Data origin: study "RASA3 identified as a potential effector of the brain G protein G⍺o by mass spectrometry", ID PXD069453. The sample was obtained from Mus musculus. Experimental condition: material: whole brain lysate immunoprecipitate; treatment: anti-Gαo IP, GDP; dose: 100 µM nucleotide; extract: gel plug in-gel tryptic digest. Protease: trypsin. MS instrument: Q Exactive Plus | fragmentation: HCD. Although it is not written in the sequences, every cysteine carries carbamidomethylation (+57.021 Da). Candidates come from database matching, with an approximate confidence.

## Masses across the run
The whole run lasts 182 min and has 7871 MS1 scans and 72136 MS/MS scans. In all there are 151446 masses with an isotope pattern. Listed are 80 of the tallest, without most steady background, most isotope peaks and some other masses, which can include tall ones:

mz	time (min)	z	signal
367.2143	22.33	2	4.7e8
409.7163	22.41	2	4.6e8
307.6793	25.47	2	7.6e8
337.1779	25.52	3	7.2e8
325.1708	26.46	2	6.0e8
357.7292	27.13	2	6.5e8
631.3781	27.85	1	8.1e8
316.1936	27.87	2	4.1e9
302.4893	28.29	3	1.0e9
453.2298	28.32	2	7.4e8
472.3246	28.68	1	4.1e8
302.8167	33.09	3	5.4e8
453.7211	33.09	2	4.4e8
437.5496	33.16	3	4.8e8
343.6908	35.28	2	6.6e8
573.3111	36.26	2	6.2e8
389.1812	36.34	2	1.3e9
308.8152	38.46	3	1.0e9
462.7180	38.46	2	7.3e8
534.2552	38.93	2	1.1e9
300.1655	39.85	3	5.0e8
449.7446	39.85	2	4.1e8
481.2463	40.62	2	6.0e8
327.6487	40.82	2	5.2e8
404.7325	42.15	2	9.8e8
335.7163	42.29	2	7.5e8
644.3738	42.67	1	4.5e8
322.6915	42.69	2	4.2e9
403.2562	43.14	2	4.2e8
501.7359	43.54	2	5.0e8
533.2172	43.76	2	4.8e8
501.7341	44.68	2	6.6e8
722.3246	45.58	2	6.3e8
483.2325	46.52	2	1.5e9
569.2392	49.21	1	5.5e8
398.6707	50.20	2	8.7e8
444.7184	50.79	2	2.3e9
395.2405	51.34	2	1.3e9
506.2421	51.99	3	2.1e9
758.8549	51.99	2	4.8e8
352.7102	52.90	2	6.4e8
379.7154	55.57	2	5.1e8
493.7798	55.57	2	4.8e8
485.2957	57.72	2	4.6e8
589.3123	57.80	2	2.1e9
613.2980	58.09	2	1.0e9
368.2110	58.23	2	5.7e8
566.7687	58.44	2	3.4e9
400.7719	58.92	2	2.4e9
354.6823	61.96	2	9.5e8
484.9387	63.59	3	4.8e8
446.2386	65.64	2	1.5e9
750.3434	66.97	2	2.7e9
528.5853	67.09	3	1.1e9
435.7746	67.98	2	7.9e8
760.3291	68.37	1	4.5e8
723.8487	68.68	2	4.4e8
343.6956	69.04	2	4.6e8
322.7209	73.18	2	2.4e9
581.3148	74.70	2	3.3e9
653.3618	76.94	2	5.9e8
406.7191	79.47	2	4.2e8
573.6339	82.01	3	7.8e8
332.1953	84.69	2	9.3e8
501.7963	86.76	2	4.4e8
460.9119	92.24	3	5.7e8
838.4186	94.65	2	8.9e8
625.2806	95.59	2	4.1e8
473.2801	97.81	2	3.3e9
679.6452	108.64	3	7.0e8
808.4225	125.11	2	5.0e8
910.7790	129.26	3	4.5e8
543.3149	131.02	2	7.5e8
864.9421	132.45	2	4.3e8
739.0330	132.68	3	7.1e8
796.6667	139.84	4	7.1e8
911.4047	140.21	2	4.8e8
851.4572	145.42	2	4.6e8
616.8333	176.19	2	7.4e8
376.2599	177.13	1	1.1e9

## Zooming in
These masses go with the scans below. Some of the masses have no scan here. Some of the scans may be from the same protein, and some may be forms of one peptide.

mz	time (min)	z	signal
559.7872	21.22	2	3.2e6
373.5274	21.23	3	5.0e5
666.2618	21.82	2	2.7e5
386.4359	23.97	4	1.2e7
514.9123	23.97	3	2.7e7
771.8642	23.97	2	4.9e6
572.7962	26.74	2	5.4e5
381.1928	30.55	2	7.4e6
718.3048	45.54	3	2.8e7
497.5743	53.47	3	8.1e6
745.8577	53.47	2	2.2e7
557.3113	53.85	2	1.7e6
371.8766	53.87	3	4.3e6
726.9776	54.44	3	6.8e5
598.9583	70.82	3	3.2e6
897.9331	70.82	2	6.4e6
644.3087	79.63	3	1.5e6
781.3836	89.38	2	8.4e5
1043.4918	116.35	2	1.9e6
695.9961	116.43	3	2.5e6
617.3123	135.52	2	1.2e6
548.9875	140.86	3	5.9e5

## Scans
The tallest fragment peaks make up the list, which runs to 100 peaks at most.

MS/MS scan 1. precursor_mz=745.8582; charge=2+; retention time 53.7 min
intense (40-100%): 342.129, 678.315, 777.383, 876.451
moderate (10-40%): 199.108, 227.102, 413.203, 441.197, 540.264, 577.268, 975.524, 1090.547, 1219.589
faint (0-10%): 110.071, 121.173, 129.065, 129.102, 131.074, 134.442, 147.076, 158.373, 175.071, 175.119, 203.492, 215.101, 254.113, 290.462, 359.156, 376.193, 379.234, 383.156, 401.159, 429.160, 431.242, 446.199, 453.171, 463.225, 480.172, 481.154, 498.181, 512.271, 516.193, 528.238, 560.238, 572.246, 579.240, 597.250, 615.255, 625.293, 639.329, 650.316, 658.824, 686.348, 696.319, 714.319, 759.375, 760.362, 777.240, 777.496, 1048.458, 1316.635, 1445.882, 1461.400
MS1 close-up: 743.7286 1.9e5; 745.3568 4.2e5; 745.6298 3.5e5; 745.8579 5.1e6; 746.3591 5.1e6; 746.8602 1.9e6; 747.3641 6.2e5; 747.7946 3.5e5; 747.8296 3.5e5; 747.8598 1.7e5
Sequence: SSPEDVVVTNSSNR (secure, 99%)
Source protein: Ankyrin-2 (Ank2, Q8C8R3)
Identified fragments:
* 175.119 = y1 +R
* 376.193 = y3 +SN
* 463.225 = y4 +S
* 577.268 = y5 +N
* 678.315 = y6 +T
* 777.383 = y7 +V
* 876.451 = y8 +V
* 975.524 = y9 +V
* 1090.547 = y10 +D
* 1219.589 = y11 +E
* 1316.635 = y12 +P
* 658.824 = y12++
* 175.071 = b2 +SS
* 516.193 = b5 +PED
* 615.255 = b6 +V
* 446.199 = y4-NH3
* 560.238 = y5-NH3
* 759.375 = y7-H2O
* 760.362 = y7-NH3
* 650.316 = y12-NH3++
* 254.113 = b3-H2O
* 383.156 = b4-H2O
* 498.181 = b5-H2O
* 597.250 = b6-H2O
* 696.319 = b7-H2O
* 147.076 = a2
* 199.108 = int(PE-CO)
* 215.101 = int(DV)
* 227.102 = int(PE)
* 342.129 = int(PED)
* 429.160 = int(SPED)
* 441.197 = int(PEDV)
* 540.264 = int(PEDVV)
* 639.329 = int(PEDVVV)

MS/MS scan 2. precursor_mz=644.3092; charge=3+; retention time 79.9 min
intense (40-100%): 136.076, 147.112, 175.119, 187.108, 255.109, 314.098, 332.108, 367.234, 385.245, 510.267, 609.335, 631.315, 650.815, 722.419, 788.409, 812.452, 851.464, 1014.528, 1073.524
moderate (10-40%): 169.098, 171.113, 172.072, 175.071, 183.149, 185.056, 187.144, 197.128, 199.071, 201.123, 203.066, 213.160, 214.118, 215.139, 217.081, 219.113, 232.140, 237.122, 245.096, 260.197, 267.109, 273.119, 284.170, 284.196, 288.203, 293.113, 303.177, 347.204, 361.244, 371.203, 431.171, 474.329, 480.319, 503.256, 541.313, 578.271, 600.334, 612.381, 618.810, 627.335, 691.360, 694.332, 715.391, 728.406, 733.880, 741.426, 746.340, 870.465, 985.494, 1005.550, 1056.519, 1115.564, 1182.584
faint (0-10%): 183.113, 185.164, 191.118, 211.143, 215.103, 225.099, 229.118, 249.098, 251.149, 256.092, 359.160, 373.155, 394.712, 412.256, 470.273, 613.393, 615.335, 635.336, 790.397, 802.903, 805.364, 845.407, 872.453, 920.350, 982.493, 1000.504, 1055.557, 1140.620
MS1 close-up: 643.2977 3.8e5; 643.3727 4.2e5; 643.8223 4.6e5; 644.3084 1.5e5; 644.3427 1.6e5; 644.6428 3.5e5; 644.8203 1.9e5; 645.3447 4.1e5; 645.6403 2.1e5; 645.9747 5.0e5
Sequence: DSEVLSPM[Oxidation]ADESLAVSHK (secure, 99%)
Source protein: Ankyrin-2 (Ank2, Q8C8R3)
Identified fragments:
* 147.112 = y1 +K
* 284.170 = y2 +H
* 371.203 = y3 +S
* 470.273 = y4 +V
* 541.313 = y5 +A
* 741.426 = y7 +SL
* 870.465 = y8 +E
* 985.494 = y9 +D
* 1056.519 = y10 +A
* 650.815 = y12++ +PM[Oxidation]
* 694.332 = y13++ +S
* 203.066 = b2 +DS
* 332.108 = b3 +E
* 431.171 = b4 +V
* 618.810 = y12-CH4SO++
* 185.056 = b2-H2O
* 314.098 = b3-H2O
* 175.071 = a2

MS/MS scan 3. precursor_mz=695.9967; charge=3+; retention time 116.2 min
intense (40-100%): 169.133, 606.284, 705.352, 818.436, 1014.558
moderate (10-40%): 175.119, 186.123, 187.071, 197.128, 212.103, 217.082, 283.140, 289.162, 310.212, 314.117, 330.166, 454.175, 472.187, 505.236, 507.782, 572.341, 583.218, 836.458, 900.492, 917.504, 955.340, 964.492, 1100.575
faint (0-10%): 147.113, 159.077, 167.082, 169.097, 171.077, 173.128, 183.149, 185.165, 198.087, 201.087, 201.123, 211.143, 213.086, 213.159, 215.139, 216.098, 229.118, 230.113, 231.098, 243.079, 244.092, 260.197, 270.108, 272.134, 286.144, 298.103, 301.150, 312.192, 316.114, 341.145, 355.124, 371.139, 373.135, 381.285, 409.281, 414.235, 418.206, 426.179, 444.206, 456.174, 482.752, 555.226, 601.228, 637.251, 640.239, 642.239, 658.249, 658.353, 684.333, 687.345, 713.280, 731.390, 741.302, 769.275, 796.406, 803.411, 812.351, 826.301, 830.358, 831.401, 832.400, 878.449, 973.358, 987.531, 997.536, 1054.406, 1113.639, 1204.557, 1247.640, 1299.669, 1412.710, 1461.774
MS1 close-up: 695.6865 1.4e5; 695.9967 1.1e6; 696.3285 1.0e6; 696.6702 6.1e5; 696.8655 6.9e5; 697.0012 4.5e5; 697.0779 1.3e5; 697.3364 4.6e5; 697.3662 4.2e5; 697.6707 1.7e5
Sequence: [Gln->pyro-Glu]-QMAGTEGEGEVPVLVTSENR (secure, 99%)
Source protein: Ankyrin-2 (Ank2, Q8C8R3)
Identified fragments:
* 175.119 = y1 +R
* 289.162 = y2 +N
* 418.206 = y3 +E
* 505.236 = y4 +S
* 606.284 = y5 +T
* 705.352 = y6 +V
* 818.436 = y7 +L
* 917.504 = y8 +V
* 1014.558 = y9 +P
* 507.782 = y9++
* 243.079 = b2 +[Gln->pyro-Glu]-QM
* 314.117 = b3 +A
* 371.139 = b4 +G
* 472.187 = b5 +T
* 601.228 = b6 +E
* 658.249 = b7 +G
* 973.358 = b10 +EGE
* 272.134 = y2-NH3
* 687.345 = y6-H2O
* 997.536 = y9-NH3
* 454.175 = b5-H2O
* 583.218 = b6-H2O
* 640.239 = b7-H2O
* 769.275 = b8-H2O
* 826.301 = b9-H2O
* 955.340 = b10-H2O
* 1054.406 = b11-H2O
* 159.077 = int(GT)
* 169.133 = int(VP-CO)
* 173.128 = int(VT-CO)
* 185.165 = int(VL-CO)
* 187.071 = int(EG)
* 197.128 = int(VP)
* 201.123 = int(VT)
* 212.103 = int(AGT-H2O)
* 213.086 = int(TE-H2O)
* 213.159 = int(VL)
* 216.098 = int(EN-CO)
* 217.082 = int(SE)
* 229.118 = int(EV)
* 230.113 = int(AGT)
* 231.098 = int(TE)
* 244.092 = int(EN)
* 298.103 = int(EGE-H2O)
* 310.212 = int(PVL)
* 316.114 = int(EGE)
* 373.135 = int(EGEG)
* 409.281 = int(VPVL)

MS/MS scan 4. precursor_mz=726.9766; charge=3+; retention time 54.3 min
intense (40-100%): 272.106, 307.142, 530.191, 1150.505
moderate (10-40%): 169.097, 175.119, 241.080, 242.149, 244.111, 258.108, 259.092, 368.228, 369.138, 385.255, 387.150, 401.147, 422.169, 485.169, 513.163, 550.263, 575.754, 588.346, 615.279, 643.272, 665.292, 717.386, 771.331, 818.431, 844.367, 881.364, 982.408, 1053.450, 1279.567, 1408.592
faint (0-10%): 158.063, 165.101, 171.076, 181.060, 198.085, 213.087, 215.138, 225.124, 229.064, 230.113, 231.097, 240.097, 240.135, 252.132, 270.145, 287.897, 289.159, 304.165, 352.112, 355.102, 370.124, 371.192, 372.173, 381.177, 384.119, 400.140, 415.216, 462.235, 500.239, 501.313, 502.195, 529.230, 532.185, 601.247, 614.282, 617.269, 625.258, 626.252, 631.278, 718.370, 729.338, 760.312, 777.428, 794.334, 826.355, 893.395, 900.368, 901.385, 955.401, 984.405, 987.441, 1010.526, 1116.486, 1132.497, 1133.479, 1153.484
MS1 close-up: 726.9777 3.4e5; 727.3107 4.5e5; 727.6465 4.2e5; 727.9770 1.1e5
Sequence: [Delta:H(2)C(2)]-MNEEIQEEPATSEDKDCK (probable, 90%)
Source protein: Ankyrin-2 (Ank2, Q8C8R3)
Identified fragments:
* 307.142 = y2 +CK
* 422.169 = y3 +D
* 550.263 = y4 +K
* 665.292 = y5 +D
* 794.334 = y6 +E
* 881.364 = y7 +S
* 982.408 = y8 +T
* 1053.450 = y9 +A
* 1150.505 = y10 +P
* 575.754 = y10++
* 1408.592 = y12 +EE
* 158.063 = b1 +[Delta:H(2)C(2)]-M
* 272.106 = b2 +N
* 401.147 = b3 +E
* 530.191 = b4 +E
* 643.272 = b5 +I
* 771.331 = b6 +Q
* 900.368 = b7 +E
* 1132.497 = y10-H2O
* 1133.479 = y10-NH3
* 760.312 = y13-NH3++
* 384.119 = b3-NH3
* 513.163 = b4-NH3
* 625.258 = b5-H2O
* 626.252 = b5-NH3
* 244.111 = a2
* 502.195 = a4
* 615.279 = a5
* 169.097 = int(PA)
* 230.113 = int(QE-CO)
* 231.097 = int(EE-CO)
* 240.097 = int(QE-H2O)
* 241.080 = int(EE-H2O)
* 242.149 = int(IQ)
* 252.132 = int(PAT-H2O)
* 258.108 = int(QE)
* 259.092 = int(EE)
* 270.145 = int(PAT)
* 369.138 = int(QEE-H2O)
* 371.192 = int(EIQ)
* 372.173 = int(EEI)
* 387.150 = int(QEE)
* 601.247 = int(PATSED)

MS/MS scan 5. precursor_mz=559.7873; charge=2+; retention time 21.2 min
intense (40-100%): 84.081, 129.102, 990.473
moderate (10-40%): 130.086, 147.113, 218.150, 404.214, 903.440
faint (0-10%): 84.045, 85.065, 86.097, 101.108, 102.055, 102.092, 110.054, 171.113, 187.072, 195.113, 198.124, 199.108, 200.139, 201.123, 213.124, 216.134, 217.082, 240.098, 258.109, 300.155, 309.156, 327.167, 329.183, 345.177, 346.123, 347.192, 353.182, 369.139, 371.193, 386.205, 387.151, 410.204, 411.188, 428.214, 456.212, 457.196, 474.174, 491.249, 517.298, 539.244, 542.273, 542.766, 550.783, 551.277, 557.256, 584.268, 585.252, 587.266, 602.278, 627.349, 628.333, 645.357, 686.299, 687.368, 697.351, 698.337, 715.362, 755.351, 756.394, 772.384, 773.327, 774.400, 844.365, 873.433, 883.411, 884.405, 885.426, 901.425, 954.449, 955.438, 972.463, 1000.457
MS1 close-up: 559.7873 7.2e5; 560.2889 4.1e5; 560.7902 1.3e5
Sequence: KSEEQIGEAK (secure, 99%)
Source protein: Ankyrin-2 (Ank2, Q8C8R3)
Identified fragments:
* 147.113 = y1 +K
* 218.150 = y2 +A
* 347.192 = y3 +E
* 404.214 = y4 +G
* 517.298 = y5 +I
* 645.357 = y6 +Q
* 774.400 = y7 +E
* 903.440 = y8 +E
* 990.473 = y9 +S
* 216.134 = b2 +KS
* 345.177 = b3 +E
* 602.278 = b5 +EQ
* 715.362 = b6 +I
* 772.384 = b7 +G
* 901.425 = b8 +E
* 972.463 = b9 +A
* 129.102 = y1-H2O
* 130.086 = y1-NH3
* 200.139 = y2-H2O
* 201.123 = y2-NH3
* 329.183 = y3-H2O
* 386.205 = y4-H2O
* 627.349 = y6-H2O
* 628.333 = y6-NH3
* 756.394 = y7-H2O
* 885.426 = y8-H2O
* 198.124 = b2-H2O
* 199.108 = b2-NH3
* 327.167 = b3-H2O
* 456.212 = b4-H2O
* 457.196 = b4-NH3
* 584.268 = b5-H2O
* 585.252 = b5-NH3
* 697.351 = b6-H2O
* 698.337 = b6-NH3
* 755.351 = b7-NH3
* 883.411 = b8-H2O
* 884.405 = b8-NH3
* 954.449 = b9-H2O
* 955.438 = b9-NH3
* 101.108 = a1
* 687.368 = a6
* 873.433 = a8
* 550.783 = prec-H2O++
* 551.277 = prec-NH3++
* 171.113 = int(IG)
* 187.072 = int(GE)
* 217.082 = int(SE)
* 240.098 = int(EQ-H2O)
* 258.109 = int(EQ)
* 300.155 = int(IGE)
* 346.123 = int(SEE)
* 353.182 = int(EQI-H2O)
* 369.139 = int(EEQ-H2O)
* 371.193 = int(EQI)
* 387.151 = int(EEQ)
* 428.214 = int(EQIG)
* 84.045 = imm. E-H2O
* 84.081 = imm. K-NH3
* 86.097 = imm. L/I
* 102.055 = imm. E

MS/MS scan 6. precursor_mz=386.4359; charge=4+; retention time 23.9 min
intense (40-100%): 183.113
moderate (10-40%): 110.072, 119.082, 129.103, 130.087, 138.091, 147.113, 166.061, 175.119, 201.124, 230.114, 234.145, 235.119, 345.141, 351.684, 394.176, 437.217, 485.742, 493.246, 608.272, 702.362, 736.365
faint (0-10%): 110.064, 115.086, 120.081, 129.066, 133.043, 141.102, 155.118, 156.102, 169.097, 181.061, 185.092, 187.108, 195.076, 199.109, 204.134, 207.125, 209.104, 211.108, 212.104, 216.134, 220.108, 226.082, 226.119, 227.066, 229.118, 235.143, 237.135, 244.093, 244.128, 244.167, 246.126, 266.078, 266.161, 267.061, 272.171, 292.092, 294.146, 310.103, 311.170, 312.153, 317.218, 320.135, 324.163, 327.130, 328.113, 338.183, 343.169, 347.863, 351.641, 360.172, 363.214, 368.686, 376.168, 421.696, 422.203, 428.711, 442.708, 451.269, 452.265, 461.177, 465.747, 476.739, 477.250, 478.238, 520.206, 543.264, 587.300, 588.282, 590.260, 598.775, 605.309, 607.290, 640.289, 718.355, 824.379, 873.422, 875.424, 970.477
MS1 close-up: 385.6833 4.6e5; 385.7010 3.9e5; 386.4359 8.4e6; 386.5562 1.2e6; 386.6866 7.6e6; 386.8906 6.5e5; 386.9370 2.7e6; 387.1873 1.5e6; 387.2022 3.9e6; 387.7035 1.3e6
Sequence: EVTQDPHKDVCSK (secure, 99%)
Source protein: Ankyrin-2 (Ank2, Q8C8R3)
Identified fragments:
* 147.113 = y1 +K
* 234.145 = y2 +S
* 394.176 = y3 +C
* 493.246 = y4 +V
* 608.272 = y5 +D
* 736.365 = y6 +K
* 368.686 = y6++
* 246.126 = y6+++
* 873.422 = y7 +H
* 437.217 = y7++
* 970.477 = y8 +P
* 485.742 = y8++
* 324.163 = y8+++
* 607.290 = y10++ +QD
* 229.118 = b2 +EV
* 129.103 = y1-H2O
* 130.087 = y1-NH3
* 216.134 = y2-H2O
* 376.168 = y3-H2O
* 590.260 = y5-H2O
* 718.355 = y6-H2O
* 360.172 = y6-NH3++
* 476.739 = y8-H2O++
* 598.775 = y10-NH3++
* 211.108 = b2-H2O
* 312.153 = b3-H2O
* 201.124 = a2
* 327.130 = int(TQD-H2O)
* 345.141 = int(TQD)
* 363.214 = int(PHK)
* 478.238 = int(DPHK)
* 110.072 = imm. H
* 133.043 = imm. C(cam)

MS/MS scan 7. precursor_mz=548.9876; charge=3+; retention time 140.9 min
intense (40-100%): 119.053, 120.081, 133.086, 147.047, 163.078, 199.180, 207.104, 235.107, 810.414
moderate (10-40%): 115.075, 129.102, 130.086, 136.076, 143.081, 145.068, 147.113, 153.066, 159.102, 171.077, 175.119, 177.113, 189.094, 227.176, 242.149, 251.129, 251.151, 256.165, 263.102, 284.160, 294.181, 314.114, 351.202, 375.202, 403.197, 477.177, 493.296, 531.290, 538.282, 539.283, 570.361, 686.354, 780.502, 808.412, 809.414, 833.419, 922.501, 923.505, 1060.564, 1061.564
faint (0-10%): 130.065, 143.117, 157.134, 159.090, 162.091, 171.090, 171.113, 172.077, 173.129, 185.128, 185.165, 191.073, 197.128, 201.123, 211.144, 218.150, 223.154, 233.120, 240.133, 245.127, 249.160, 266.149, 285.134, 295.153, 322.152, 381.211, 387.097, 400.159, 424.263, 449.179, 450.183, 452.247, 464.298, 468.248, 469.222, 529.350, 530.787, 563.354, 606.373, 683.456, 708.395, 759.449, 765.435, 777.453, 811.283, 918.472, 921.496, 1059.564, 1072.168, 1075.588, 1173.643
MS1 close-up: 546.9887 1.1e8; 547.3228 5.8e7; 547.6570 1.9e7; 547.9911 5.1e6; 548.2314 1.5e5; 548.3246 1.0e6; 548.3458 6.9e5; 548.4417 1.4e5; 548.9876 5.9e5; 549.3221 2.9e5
Sequence: [Acetyl]-AGILPSHFPLPAAIAK (outside chance, 35%) or something else (favoured, 65%)
Source protein: Ankyrin-2 (Ank2, Q8C8R3), if the peptide is right
Identified fragments:
* 147.113 = y1 +K
* 218.150 = y2 +A
* 570.361 = y6
* 683.456 = y7 +L
* 780.502 = y8 +P
* 171.077 = b2 +[Acetyl]-AG
* 284.160 = b3 +I
* 1075.588 = b10
* 129.102 = y1-H2O
* 130.086 = y1-NH3
* 201.123 = y2-NH3
* 153.066 = b2-H2O
* 266.149 = b3-H2O
* 143.081 = a2
* 256.165 = a3
* 120.081 = imm. F

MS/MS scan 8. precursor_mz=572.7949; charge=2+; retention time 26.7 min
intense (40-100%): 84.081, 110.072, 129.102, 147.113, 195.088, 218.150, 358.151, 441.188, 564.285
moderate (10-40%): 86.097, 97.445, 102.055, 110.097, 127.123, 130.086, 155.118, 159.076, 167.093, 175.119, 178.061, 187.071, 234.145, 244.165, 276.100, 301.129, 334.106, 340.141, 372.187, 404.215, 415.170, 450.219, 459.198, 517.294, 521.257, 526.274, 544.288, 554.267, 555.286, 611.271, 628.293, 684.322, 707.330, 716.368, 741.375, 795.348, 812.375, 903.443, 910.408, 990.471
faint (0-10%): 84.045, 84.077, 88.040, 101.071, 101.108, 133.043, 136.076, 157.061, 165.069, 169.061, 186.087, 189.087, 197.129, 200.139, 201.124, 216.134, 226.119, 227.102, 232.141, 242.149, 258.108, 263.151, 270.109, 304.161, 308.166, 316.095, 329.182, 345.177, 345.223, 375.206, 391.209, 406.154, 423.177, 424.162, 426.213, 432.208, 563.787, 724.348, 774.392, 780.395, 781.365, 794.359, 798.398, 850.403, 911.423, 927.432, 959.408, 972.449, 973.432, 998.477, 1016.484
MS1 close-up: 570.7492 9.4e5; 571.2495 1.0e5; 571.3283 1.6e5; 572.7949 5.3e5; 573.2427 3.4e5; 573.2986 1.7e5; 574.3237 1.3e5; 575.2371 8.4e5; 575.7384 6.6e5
Compared with scan 5, the neutral mass is about 26.02 Da heavier. Shared peaks include that scan's y1, y2, y4, y5, y7, y8 and y9. Shifted by that mass: that scan's b2 to 242.149, b5 to 628.293, b6 to 741.375, b7 to 798.398, b8 to 927.432.
Sequence: [Delta:H(2)C(2)]-KSEEQIGEAK (probable, 90%)
Source protein: Ankyrin-2 (Ank2, Q8C8R3)
Identified fragments:
* 147.113 = y1 +K
* 218.150 = y2 +A
* 404.215 = y4 +GE
* 517.294 = y5 +I
* 774.392 = y7 +EQ
* 903.443 = y8 +E
* 990.471 = y9 +S
* 155.118 = b1 +[Delta:H(2)C(2)]-K
* 242.149 = b2 +S
* 628.293 = b5 +EEQ
* 741.375 = b6 +I
* 798.398 = b7 +G
* 927.432 = b8 +E
* 998.477 = b9 +A
* 129.102 = y1-H2O
* 130.086 = y1-NH3
* 200.139 = y2-H2O
* 201.124 = y2-NH3
* 329.182 = y3-H2O
* 972.449 = y9-H2O
* 973.432 = y9-NH3
* 611.271 = b5-NH3
* 724.348 = b6-NH3
* 780.395 = b7-H2O
* 781.365 = b7-NH3
* 910.408 = b8-NH3
* 127.123 = a1
* 563.787 = prec-H2O++
* 564.285 = prec-NH3++
* 258.108 = int(GEA)
* 84.045 = imm. E-H2O
* 84.081 = imm. K-NH3
* 86.097 = imm. L/I
* 101.071 = imm. Q
* 101.108 = imm. K
* 102.055 = imm. E

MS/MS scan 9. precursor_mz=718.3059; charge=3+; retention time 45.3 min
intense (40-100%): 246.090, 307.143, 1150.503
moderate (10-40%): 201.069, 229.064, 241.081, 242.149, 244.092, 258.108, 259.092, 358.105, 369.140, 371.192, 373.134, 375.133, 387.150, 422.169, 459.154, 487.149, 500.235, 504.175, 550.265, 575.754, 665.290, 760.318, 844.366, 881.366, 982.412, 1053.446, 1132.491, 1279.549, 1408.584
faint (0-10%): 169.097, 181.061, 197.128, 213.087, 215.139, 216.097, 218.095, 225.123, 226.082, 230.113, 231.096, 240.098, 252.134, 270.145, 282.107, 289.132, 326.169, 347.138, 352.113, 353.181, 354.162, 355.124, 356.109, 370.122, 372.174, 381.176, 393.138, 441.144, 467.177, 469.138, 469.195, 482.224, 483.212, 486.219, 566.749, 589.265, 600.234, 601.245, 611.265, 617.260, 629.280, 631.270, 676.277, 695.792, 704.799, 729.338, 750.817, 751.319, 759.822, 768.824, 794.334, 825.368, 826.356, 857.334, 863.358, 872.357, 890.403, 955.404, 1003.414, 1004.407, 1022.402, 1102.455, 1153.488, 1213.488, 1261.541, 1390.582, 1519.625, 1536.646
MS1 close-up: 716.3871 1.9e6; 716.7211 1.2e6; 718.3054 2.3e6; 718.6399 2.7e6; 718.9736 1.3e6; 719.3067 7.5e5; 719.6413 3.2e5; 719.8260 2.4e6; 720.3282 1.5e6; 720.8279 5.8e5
Against scan 4, this peptide measures about 26.01 Da lighter. Recurring here: that scan's y5, y6, y7, y8, y9, y10, y10++ and y12. Shifted by that mass: scan 4's b2 to 246.090, b3 to 375.133, b4 to 504.175, b5 to 617.260.
Sequence: MNEEIQEEPATSEDKDCK (secure, 99%)
Source protein: Ankyrin-2 (Ank2, Q8C8R3)
Identified fragments:
* 307.143 = y2 +CK
* 422.169 = y3 +D
* 550.265 = y4 +K
* 665.290 = y5 +D
* 794.334 = y6 +E
* 881.366 = y7 +S
* 982.412 = y8 +T
* 1053.446 = y9 +A
* 1150.503 = y10 +P
* 575.754 = y10++
* 1279.549 = y11 +E
* 1408.584 = y12 +E
* 704.799 = y12++
* 1536.646 = y13 +Q
* 768.824 = y13++
* 825.368 = y14++ +I
* 246.090 = b2 +MN
* 375.133 = b3 +E
* 504.175 = b4 +E
* 617.260 = b5 +I
* 289.132 = y2-H2O
* 863.358 = y7-H2O
* 1132.491 = y10-H2O
* 566.749 = y10-H2O++
* 1261.541 = y11-H2O
* 631.270 = y11-H2O++
* 1390.582 = y12-H2O
* 695.792 = y12-H2O++
* 1519.625 = y13-NH3
* 759.822 = y13-H2O++
* 760.318 = y13-NH3++
* 229.064 = b2-NH3
* 358.105 = b3-NH3
* 487.149 = b4-NH3
* 600.234 = b5-NH3
* 857.334 = b7-NH3
* 1153.488 = b10-H2O
* 218.095 = a2
* 347.138 = a3
* 589.265 = a5
* 169.097 = int(PA)
* 216.097 = int(NE-CO)
* 226.082 = int(NE-H2O)
* 230.113 = int(QE-CO)
* 231.096 = int(EE-CO)
* 240.098 = int(QE-H2O)
* 241.081 = int(EE-H2O)
* 242.149 = int(IQ)
* 244.092 = int(NE)
* 252.134 = int(PAT-H2O)
* 258.108 = int(QE)
* 259.092 = int(EE)
* 270.145 = int(PAT)
* 353.181 = int(EIQ-H2O)
* 354.162 = int(EEI-H2O)
* 355.124 = int(NEE-H2O)
* 369.140 = int(QEE-H2O)
* 371.192 = int(EIQ)
* 372.174 = int(EEI)
* 373.134 = int(NEE)
* 387.150 = int(QEE)
* 486.219 = int(NEEI)
* 500.235 = int(EEIQ)
* 601.245 = int(PATSED)

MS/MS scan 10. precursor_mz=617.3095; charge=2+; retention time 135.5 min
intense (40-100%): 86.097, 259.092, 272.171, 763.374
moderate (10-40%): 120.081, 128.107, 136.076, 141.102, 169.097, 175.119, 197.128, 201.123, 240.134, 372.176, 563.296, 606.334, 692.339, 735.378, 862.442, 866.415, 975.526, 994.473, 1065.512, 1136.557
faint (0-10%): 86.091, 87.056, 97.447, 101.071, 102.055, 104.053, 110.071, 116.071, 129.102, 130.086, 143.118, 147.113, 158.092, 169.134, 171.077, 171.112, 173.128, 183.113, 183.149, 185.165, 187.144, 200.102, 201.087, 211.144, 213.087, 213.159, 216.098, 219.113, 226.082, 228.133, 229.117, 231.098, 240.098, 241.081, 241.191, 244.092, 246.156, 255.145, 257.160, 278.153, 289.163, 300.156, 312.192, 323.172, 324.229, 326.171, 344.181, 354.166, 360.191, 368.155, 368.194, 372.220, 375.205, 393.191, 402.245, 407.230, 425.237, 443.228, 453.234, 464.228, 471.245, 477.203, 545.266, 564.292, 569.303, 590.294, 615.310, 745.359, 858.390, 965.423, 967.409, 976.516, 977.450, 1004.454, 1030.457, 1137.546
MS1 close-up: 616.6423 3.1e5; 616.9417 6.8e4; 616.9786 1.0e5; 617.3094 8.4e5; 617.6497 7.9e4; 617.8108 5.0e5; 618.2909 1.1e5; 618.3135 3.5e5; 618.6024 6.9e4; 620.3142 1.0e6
Sequence: [Acetyl]-TDLVAEVASMR (favoured, 65%) or something else (outside chance, 35%)
Source protein: Ankyrin-2 (Ank2, Q8C8R3), if the peptide is right
Identified fragments:
* 175.119 = y1 +R
* 393.191 = y3 +SM
* 464.228 = y4 +A
* 563.296 = y5 +V
* 692.339 = y6 +E
* 763.374 = y7 +A
* 862.442 = y8 +V
* 975.526 = y9 +L
* 259.092 = b2 +[Acetyl]-TD
* 372.176 = b3 +L
* 471.245 = b4 +V
* 158.092 = y1-NH3
* 745.359 = y7-H2O
* 241.081 = b2-H2O
* 354.166 = b3-H2O
* 453.234 = b4-H2O
* 116.071 = a1
* 231.098 = a2
* 344.181 = a3
* 143.118 = int(VA-CO)
* 171.112 = int(VA)
* 185.165 = int(LV-CO)
* 201.087 = int(AE)
* 201.123 = int(DL-CO)
* 213.159 = int(LV)
* 229.117 = int(DL)
* 300.156 = int(VAE)
* 86.097 = imm. L/I
* 102.055 = imm. E
* 104.053 = imm. M

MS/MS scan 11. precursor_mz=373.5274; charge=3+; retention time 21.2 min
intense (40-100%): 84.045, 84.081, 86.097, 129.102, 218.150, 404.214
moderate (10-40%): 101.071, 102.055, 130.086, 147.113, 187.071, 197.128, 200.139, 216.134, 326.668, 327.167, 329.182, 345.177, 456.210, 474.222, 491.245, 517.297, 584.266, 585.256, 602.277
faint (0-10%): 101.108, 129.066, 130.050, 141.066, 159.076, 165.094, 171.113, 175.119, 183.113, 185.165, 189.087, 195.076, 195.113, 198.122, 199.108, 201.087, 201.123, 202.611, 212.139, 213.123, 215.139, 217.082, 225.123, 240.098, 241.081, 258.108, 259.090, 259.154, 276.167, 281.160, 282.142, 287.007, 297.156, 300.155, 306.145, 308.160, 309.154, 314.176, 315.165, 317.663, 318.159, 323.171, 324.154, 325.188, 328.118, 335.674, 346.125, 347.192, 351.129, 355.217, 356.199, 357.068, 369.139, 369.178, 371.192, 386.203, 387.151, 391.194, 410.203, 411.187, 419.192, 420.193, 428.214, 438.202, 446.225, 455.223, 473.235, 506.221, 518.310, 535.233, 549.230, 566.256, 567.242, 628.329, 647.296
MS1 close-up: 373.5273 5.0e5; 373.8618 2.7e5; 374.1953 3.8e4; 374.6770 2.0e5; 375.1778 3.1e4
The same neutral mass as scan 5, in a different charge state and at about the same time. The peaks in common include that scan's b2, b3, b5, y1, y2, y3, y4 and y5.
Sequence: KSEEQIGEAK (secure, 99%)
Source protein: Ankyrin-2 (Ank2, Q8C8R3)
Identified fragments:
* 147.113 = y1 +K
* 218.150 = y2 +A
* 347.192 = y3 +E
* 404.214 = y4 +G
* 202.611 = y4++
* 517.297 = y5 +I
* 259.154 = y5++
* 216.134 = b2 +KS
* 345.177 = b3 +E
* 474.222 = b4 +E
* 602.277 = b5 +Q
* 129.102 = y1-H2O
* 130.086 = y1-NH3
* 200.139 = y2-H2O
* 201.123 = y2-NH3
* 329.182 = y3-H2O
* 165.094 = y3-H2O++
* 386.203 = y4-H2O
* 628.329 = y6-NH3
* 314.176 = y6-H2O++
* 198.122 = b2-H2O
* 199.108 = b2-NH3
* 327.167 = b3-H2O
* 456.210 = b4-H2O
* 584.266 = b5-H2O
* 585.256 = b5-NH3
* 101.108 = a1
* 446.225 = a4
* 159.076 = int(GE-CO)
* 171.113 = int(IG)
* 187.071 = int(GE)
* 189.087 = int(SE-CO)
* 201.087 = int(EA)
* 217.082 = int(SE)
* 240.098 = int(EQ-H2O)
* 241.081 = int(EE-H2O)
* 258.108 = int(EQ)
* 259.090 = int(EE)
* 282.142 = int(IGE-H2O)
* 300.155 = int(IGE)
* 346.125 = int(SEE)
* 369.139 = int(EEQ-H2O)
* 371.192 = int(EQI)
* 387.151 = int(EEQ)
* 428.214 = int(EQIG)
* 84.045 = imm. E-H2O
* 84.081 = imm. K-NH3
* 86.097 = imm. L/I
* 101.071 = imm. Q
* 102.055 = imm. E

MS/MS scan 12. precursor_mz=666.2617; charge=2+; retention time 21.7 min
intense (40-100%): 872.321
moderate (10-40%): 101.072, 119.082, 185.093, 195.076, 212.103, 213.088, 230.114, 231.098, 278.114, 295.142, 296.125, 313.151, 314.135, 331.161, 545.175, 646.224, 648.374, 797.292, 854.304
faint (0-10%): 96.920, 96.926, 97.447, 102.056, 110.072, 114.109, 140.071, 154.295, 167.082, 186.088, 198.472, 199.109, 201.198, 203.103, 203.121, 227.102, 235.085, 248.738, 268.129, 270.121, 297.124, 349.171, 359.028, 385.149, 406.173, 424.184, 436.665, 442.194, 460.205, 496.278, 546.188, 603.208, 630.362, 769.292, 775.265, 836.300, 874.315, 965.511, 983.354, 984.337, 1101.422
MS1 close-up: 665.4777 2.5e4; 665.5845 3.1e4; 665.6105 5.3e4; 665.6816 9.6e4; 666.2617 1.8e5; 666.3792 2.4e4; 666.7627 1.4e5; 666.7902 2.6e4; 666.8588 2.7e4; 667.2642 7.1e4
Sequence: ETTQPETCDGHG (secure, 99%)
Source protein: Ankyrin-2 (Ank2, Q8C8R3)
Identified fragments:
* 270.121 = y3 +GHG
* 385.149 = y4 +D
* 545.175 = y5 +C
* 646.224 = y6 +T
* 775.265 = y7 +E
* 872.321 = y8 +P
* 436.665 = y8++
* 1101.422 = y10 +TQ
* 231.098 = b2 +ET
* 460.205 = b4 +TQ
* 854.304 = y8-H2O
* 983.354 = y9-NH3
* 213.088 = b2-H2O
* 314.135 = b3-H2O
* 442.194 = b4-H2O
* 102.056 = a1
* 203.103 = a2
* 199.109 = int(PE-CO)
* 212.103 = int(TQ-H2O)
* 227.102 = int(PE)
* 230.114 = int(TQ)
* 313.151 = int(TTQ-H2O)
* 331.161 = int(TTQ)
* 603.208 = int(PETCD)
* 101.072 = imm. Q
* 110.072 = imm. H

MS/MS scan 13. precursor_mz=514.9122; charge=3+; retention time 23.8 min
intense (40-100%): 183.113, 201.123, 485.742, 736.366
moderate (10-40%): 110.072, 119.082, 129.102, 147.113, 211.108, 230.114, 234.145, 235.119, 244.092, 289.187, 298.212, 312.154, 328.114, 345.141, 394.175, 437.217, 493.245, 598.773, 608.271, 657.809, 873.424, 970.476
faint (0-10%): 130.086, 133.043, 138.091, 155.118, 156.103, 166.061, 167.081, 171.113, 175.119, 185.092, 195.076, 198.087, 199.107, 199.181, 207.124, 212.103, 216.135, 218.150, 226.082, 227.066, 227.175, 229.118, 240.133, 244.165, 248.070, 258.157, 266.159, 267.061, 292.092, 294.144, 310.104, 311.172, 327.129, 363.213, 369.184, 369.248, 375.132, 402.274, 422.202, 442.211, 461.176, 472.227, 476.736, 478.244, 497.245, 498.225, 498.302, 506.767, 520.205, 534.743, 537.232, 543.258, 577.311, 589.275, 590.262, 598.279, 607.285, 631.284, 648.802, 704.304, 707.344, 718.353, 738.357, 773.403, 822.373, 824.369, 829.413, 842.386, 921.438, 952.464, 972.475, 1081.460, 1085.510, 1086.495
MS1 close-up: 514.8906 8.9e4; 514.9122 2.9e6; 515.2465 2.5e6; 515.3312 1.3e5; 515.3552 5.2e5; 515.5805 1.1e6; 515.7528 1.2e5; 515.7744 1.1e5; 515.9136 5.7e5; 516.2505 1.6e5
Same neutral mass as scan 6, in a different charge state and at about the same time. Recurring here: scan 6's y4, y5, y6, y7, y7++, y8, y8++ and y10++.
Sequence: EVTQDPHKDVCSK (secure, 99%)
Source protein: Ankyrin-2 (Ank2, Q8C8R3)
Identified fragments:
* 147.113 = y1 +K
* 234.145 = y2 +S
* 394.175 = y3 +C
* 493.245 = y4 +V
* 608.271 = y5 +D
* 736.366 = y6 +K
* 873.424 = y7 +H
* 437.217 = y7++
* 970.476 = y8 +P
* 485.742 = y8++
* 1085.510 = y9 +D
* 543.258 = y9++
* 607.285 = y10++ +Q
* 657.809 = y11++ +T
* 707.344 = y12++ +V
* 229.118 = b2 +EV
* 129.102 = y1-H2O
* 130.086 = y1-NH3
* 216.135 = y2-H2O
* 590.262 = y5-H2O
* 718.353 = y6-H2O
* 952.464 = y8-H2O
* 476.736 = y8-H2O++
* 534.743 = y9-NH3++
* 598.279 = y10-H2O++
* 598.773 = y10-NH3++
* 648.802 = y11-H2O++
* 211.108 = b2-H2O
* 312.154 = b3-H2O
* 201.123 = a2
* 207.124 = int(PH-CO)
* 212.103 = int(TQ-H2O)
* 230.114 = int(TQ)
* 235.119 = int(PH)
* 244.092 = int(QD)
* 248.070 = int(CS)
* 266.159 = int(HK)
* 327.129 = int(TQD-H2O)
* 345.141 = int(TQD)
* 363.213 = int(PHK)
* 375.132 = int(DVC)
* 478.244 = int(DPHK)
* 577.311 = int(PHKDV)
* 110.072 = imm. H
* 133.043 = imm. C(cam)

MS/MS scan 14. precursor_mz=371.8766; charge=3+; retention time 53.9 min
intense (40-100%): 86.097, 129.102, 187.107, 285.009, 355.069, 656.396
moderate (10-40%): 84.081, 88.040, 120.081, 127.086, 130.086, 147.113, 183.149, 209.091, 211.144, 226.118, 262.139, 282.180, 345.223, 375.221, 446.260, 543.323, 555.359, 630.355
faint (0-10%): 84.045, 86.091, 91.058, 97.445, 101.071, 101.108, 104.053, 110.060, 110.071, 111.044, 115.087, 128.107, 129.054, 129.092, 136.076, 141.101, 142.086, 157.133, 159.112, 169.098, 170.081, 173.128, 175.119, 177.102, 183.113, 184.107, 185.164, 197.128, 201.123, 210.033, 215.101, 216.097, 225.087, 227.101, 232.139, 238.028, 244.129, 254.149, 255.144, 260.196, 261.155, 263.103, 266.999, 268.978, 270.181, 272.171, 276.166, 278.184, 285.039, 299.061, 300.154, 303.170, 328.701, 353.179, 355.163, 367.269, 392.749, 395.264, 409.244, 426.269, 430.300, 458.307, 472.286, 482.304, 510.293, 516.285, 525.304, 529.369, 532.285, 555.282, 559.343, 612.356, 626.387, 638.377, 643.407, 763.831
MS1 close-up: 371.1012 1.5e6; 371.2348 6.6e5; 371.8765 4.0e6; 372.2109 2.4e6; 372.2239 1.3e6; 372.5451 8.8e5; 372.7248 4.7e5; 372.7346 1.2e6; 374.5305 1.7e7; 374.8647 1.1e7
Sequence: DVDKPLAIDK (secure, 99%)
Source protein: Ankyrin-2 (Ank2, Q8C8R3)
Identified fragments:
* 147.113 = y1 +K
* 262.139 = y2 +D
* 375.221 = y3 +I
* 446.260 = y4 +A
* 559.343 = y5 +L
* 656.396 = y6 +P
* 328.701 = y6++
* 392.749 = y7++ +K
* 215.101 = b2 +DV
* 129.102 = y1-H2O
* 130.086 = y1-NH3
* 244.129 = y2-H2O
* 88.040 = a1
* 187.107 = a2
* 282.180 = int(PLA)
* 300.154 = int(AID)
* 395.264 = int(PLAI)
* 510.293 = int(PLAID)
* 84.081 = imm. K-NH3
* 86.097 = imm. L/I
* 101.108 = imm. K

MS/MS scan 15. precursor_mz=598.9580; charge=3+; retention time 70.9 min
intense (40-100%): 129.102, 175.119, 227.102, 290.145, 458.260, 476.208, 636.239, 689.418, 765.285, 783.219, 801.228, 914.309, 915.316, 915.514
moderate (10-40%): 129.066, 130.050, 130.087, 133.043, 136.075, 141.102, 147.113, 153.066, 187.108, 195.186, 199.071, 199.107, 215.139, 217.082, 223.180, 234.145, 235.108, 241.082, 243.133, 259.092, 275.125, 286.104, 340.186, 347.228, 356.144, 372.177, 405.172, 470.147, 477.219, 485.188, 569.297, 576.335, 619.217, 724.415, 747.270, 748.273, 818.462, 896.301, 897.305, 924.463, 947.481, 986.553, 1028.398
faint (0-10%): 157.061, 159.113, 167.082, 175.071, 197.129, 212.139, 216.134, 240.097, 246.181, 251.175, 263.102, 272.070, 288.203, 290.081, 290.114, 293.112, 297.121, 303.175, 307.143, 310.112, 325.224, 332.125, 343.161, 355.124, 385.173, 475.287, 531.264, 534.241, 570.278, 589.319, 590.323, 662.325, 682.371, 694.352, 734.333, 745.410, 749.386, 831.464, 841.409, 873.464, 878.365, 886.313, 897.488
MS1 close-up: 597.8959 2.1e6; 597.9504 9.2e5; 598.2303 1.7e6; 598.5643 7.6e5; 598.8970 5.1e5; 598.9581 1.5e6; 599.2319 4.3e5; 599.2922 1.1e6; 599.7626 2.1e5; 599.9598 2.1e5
Sequence: VSSSSSESEPELTQLSK (secure, 99%)
Source protein: Ankyrin-2 (Ank2, Q8C8R3)
Identified fragments:
* 147.113 = y1 +K
* 234.145 = y2 +S
* 347.228 = y3 +L
* 475.287 = y4 +Q
* 576.335 = y5 +T
* 689.418 = y6 +L
* 818.462 = y7 +E
* 915.514 = y8 +P
* 458.260 = y8++
* 187.108 = b2 +VS
* 129.102 = y1-H2O
* 130.087 = y1-NH3
* 216.134 = y2-H2O
* 343.161 = b4-H2O
* 159.113 = a2

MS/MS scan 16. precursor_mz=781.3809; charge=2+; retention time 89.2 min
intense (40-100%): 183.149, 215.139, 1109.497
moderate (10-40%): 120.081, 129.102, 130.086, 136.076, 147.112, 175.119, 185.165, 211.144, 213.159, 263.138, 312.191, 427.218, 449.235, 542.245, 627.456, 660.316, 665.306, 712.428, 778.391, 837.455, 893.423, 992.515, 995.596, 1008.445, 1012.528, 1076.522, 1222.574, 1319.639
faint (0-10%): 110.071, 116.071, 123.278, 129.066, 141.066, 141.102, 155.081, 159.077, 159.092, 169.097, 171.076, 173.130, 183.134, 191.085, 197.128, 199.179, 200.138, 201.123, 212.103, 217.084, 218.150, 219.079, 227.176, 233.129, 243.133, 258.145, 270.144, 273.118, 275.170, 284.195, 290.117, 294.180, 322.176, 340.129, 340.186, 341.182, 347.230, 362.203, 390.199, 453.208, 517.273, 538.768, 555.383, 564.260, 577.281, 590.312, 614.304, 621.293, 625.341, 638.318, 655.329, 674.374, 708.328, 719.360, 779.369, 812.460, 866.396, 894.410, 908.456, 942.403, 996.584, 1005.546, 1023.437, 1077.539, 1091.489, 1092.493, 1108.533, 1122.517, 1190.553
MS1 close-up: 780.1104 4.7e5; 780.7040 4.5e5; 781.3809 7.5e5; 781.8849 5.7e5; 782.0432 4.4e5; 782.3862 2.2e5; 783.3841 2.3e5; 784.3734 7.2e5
Sequence: ELPITN[Deamidated]DITDSSQK (secure, 99%)
Source protein: Ankyrin-2 (Ank2, Q8C8R3)
Identified fragments:
* 147.112 = y1 +K
* 275.170 = y2 +Q
* 362.203 = y3 +S
* 449.235 = y4 +S
* 564.260 = y5 +D
* 665.306 = y6 +T
* 778.391 = y7 +I
* 893.423 = y8 +D
* 1008.445 = y9 +N[Deamidated]
* 1109.497 = y10 +T
* 1222.574 = y11 +I
* 1319.639 = y12 +P
* 660.316 = y12++
* 243.133 = b2 +EL
* 340.186 = b3 +P
* 129.102 = y1-H2O
* 130.086 = y1-NH3
* 258.145 = y2-NH3
* 1091.489 = y10-H2O
* 322.176 = b3-H2O
* 215.139 = a2
* 312.191 = a3
* 427.218 = int(PITN[Deamidated])
* 542.245 = int(PITN[Deamidated]D)
* 655.329 = int(PITN[Deamidated]DI)
* 1092.493 = y10-H2O isotope

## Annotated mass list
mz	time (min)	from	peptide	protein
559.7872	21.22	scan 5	KSEEQIGEAK	Ank2
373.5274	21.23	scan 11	KSEEQIGEAK	Ank2
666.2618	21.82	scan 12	ETTQPETCDGHG	Ank2
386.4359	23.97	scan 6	EVTQDPHKDVCSK	Ank2
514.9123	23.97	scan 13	EVTQDPHKDVCSK	Ank2
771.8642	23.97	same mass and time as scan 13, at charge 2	EVTQDPHKDVCSK	Ank2
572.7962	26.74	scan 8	[Delta:H(2)C(2)]-KSEEQIGEAK	Ank2
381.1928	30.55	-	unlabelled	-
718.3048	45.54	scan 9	MNEEIQEEPATSEDKDCK	Ank2
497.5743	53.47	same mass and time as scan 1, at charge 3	SSPEDVVVTNSSNR	Ank2
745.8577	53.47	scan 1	SSPEDVVVTNSSNR	Ank2
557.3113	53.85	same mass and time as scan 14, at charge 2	DVDKPLAIDK	Ank2
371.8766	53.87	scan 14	DVDKPLAIDK	Ank2
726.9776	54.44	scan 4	[Delta:H(2)C(2)]-MNEEIQEEPATSEDKDCK	Ank2
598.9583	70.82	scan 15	VSSSSSESEPELTQLSK	Ank2
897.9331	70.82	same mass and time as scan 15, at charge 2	VSSSSSESEPELTQLSK	Ank2
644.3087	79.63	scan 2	DSEVLSPM[Oxidation]ADESLAVSHK	Ank2
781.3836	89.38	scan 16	ELPITN[Deamidated]DITDSSQK	Ank2
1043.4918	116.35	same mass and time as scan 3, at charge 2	[Gln->pyro-Glu]-QMAGTEGEGEVPVLVTSENR	Ank2
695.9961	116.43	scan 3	[Gln->pyro-Glu]-QMAGTEGEGEVPVLVTSENR	Ank2
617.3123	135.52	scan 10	[Acetyl]-TDLVAEVASMR (uncertain)	Ank2, if the peptide is right
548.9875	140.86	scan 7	[Acetyl]-AGILPSHFPLPAAIAK (only a guess)	Ank2, if the peptide is right

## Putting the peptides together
- Scans 1, 2, 3, 4, 5, 6, 8, 9, 11, 12, 13, 14, 15 and 16: 10 peptides of Ankyrin-2 (Ank2, Q8C8R3). These scans cover residues 2216-2225, 2241-2254, 2273-2285, 2376-2393, 2598-2617, 2619-2635, 2683-2700, 2725-2736, 2760-2769 and 2923-2936 of its 3898 residues. Scans 7 and 10 may belong here too.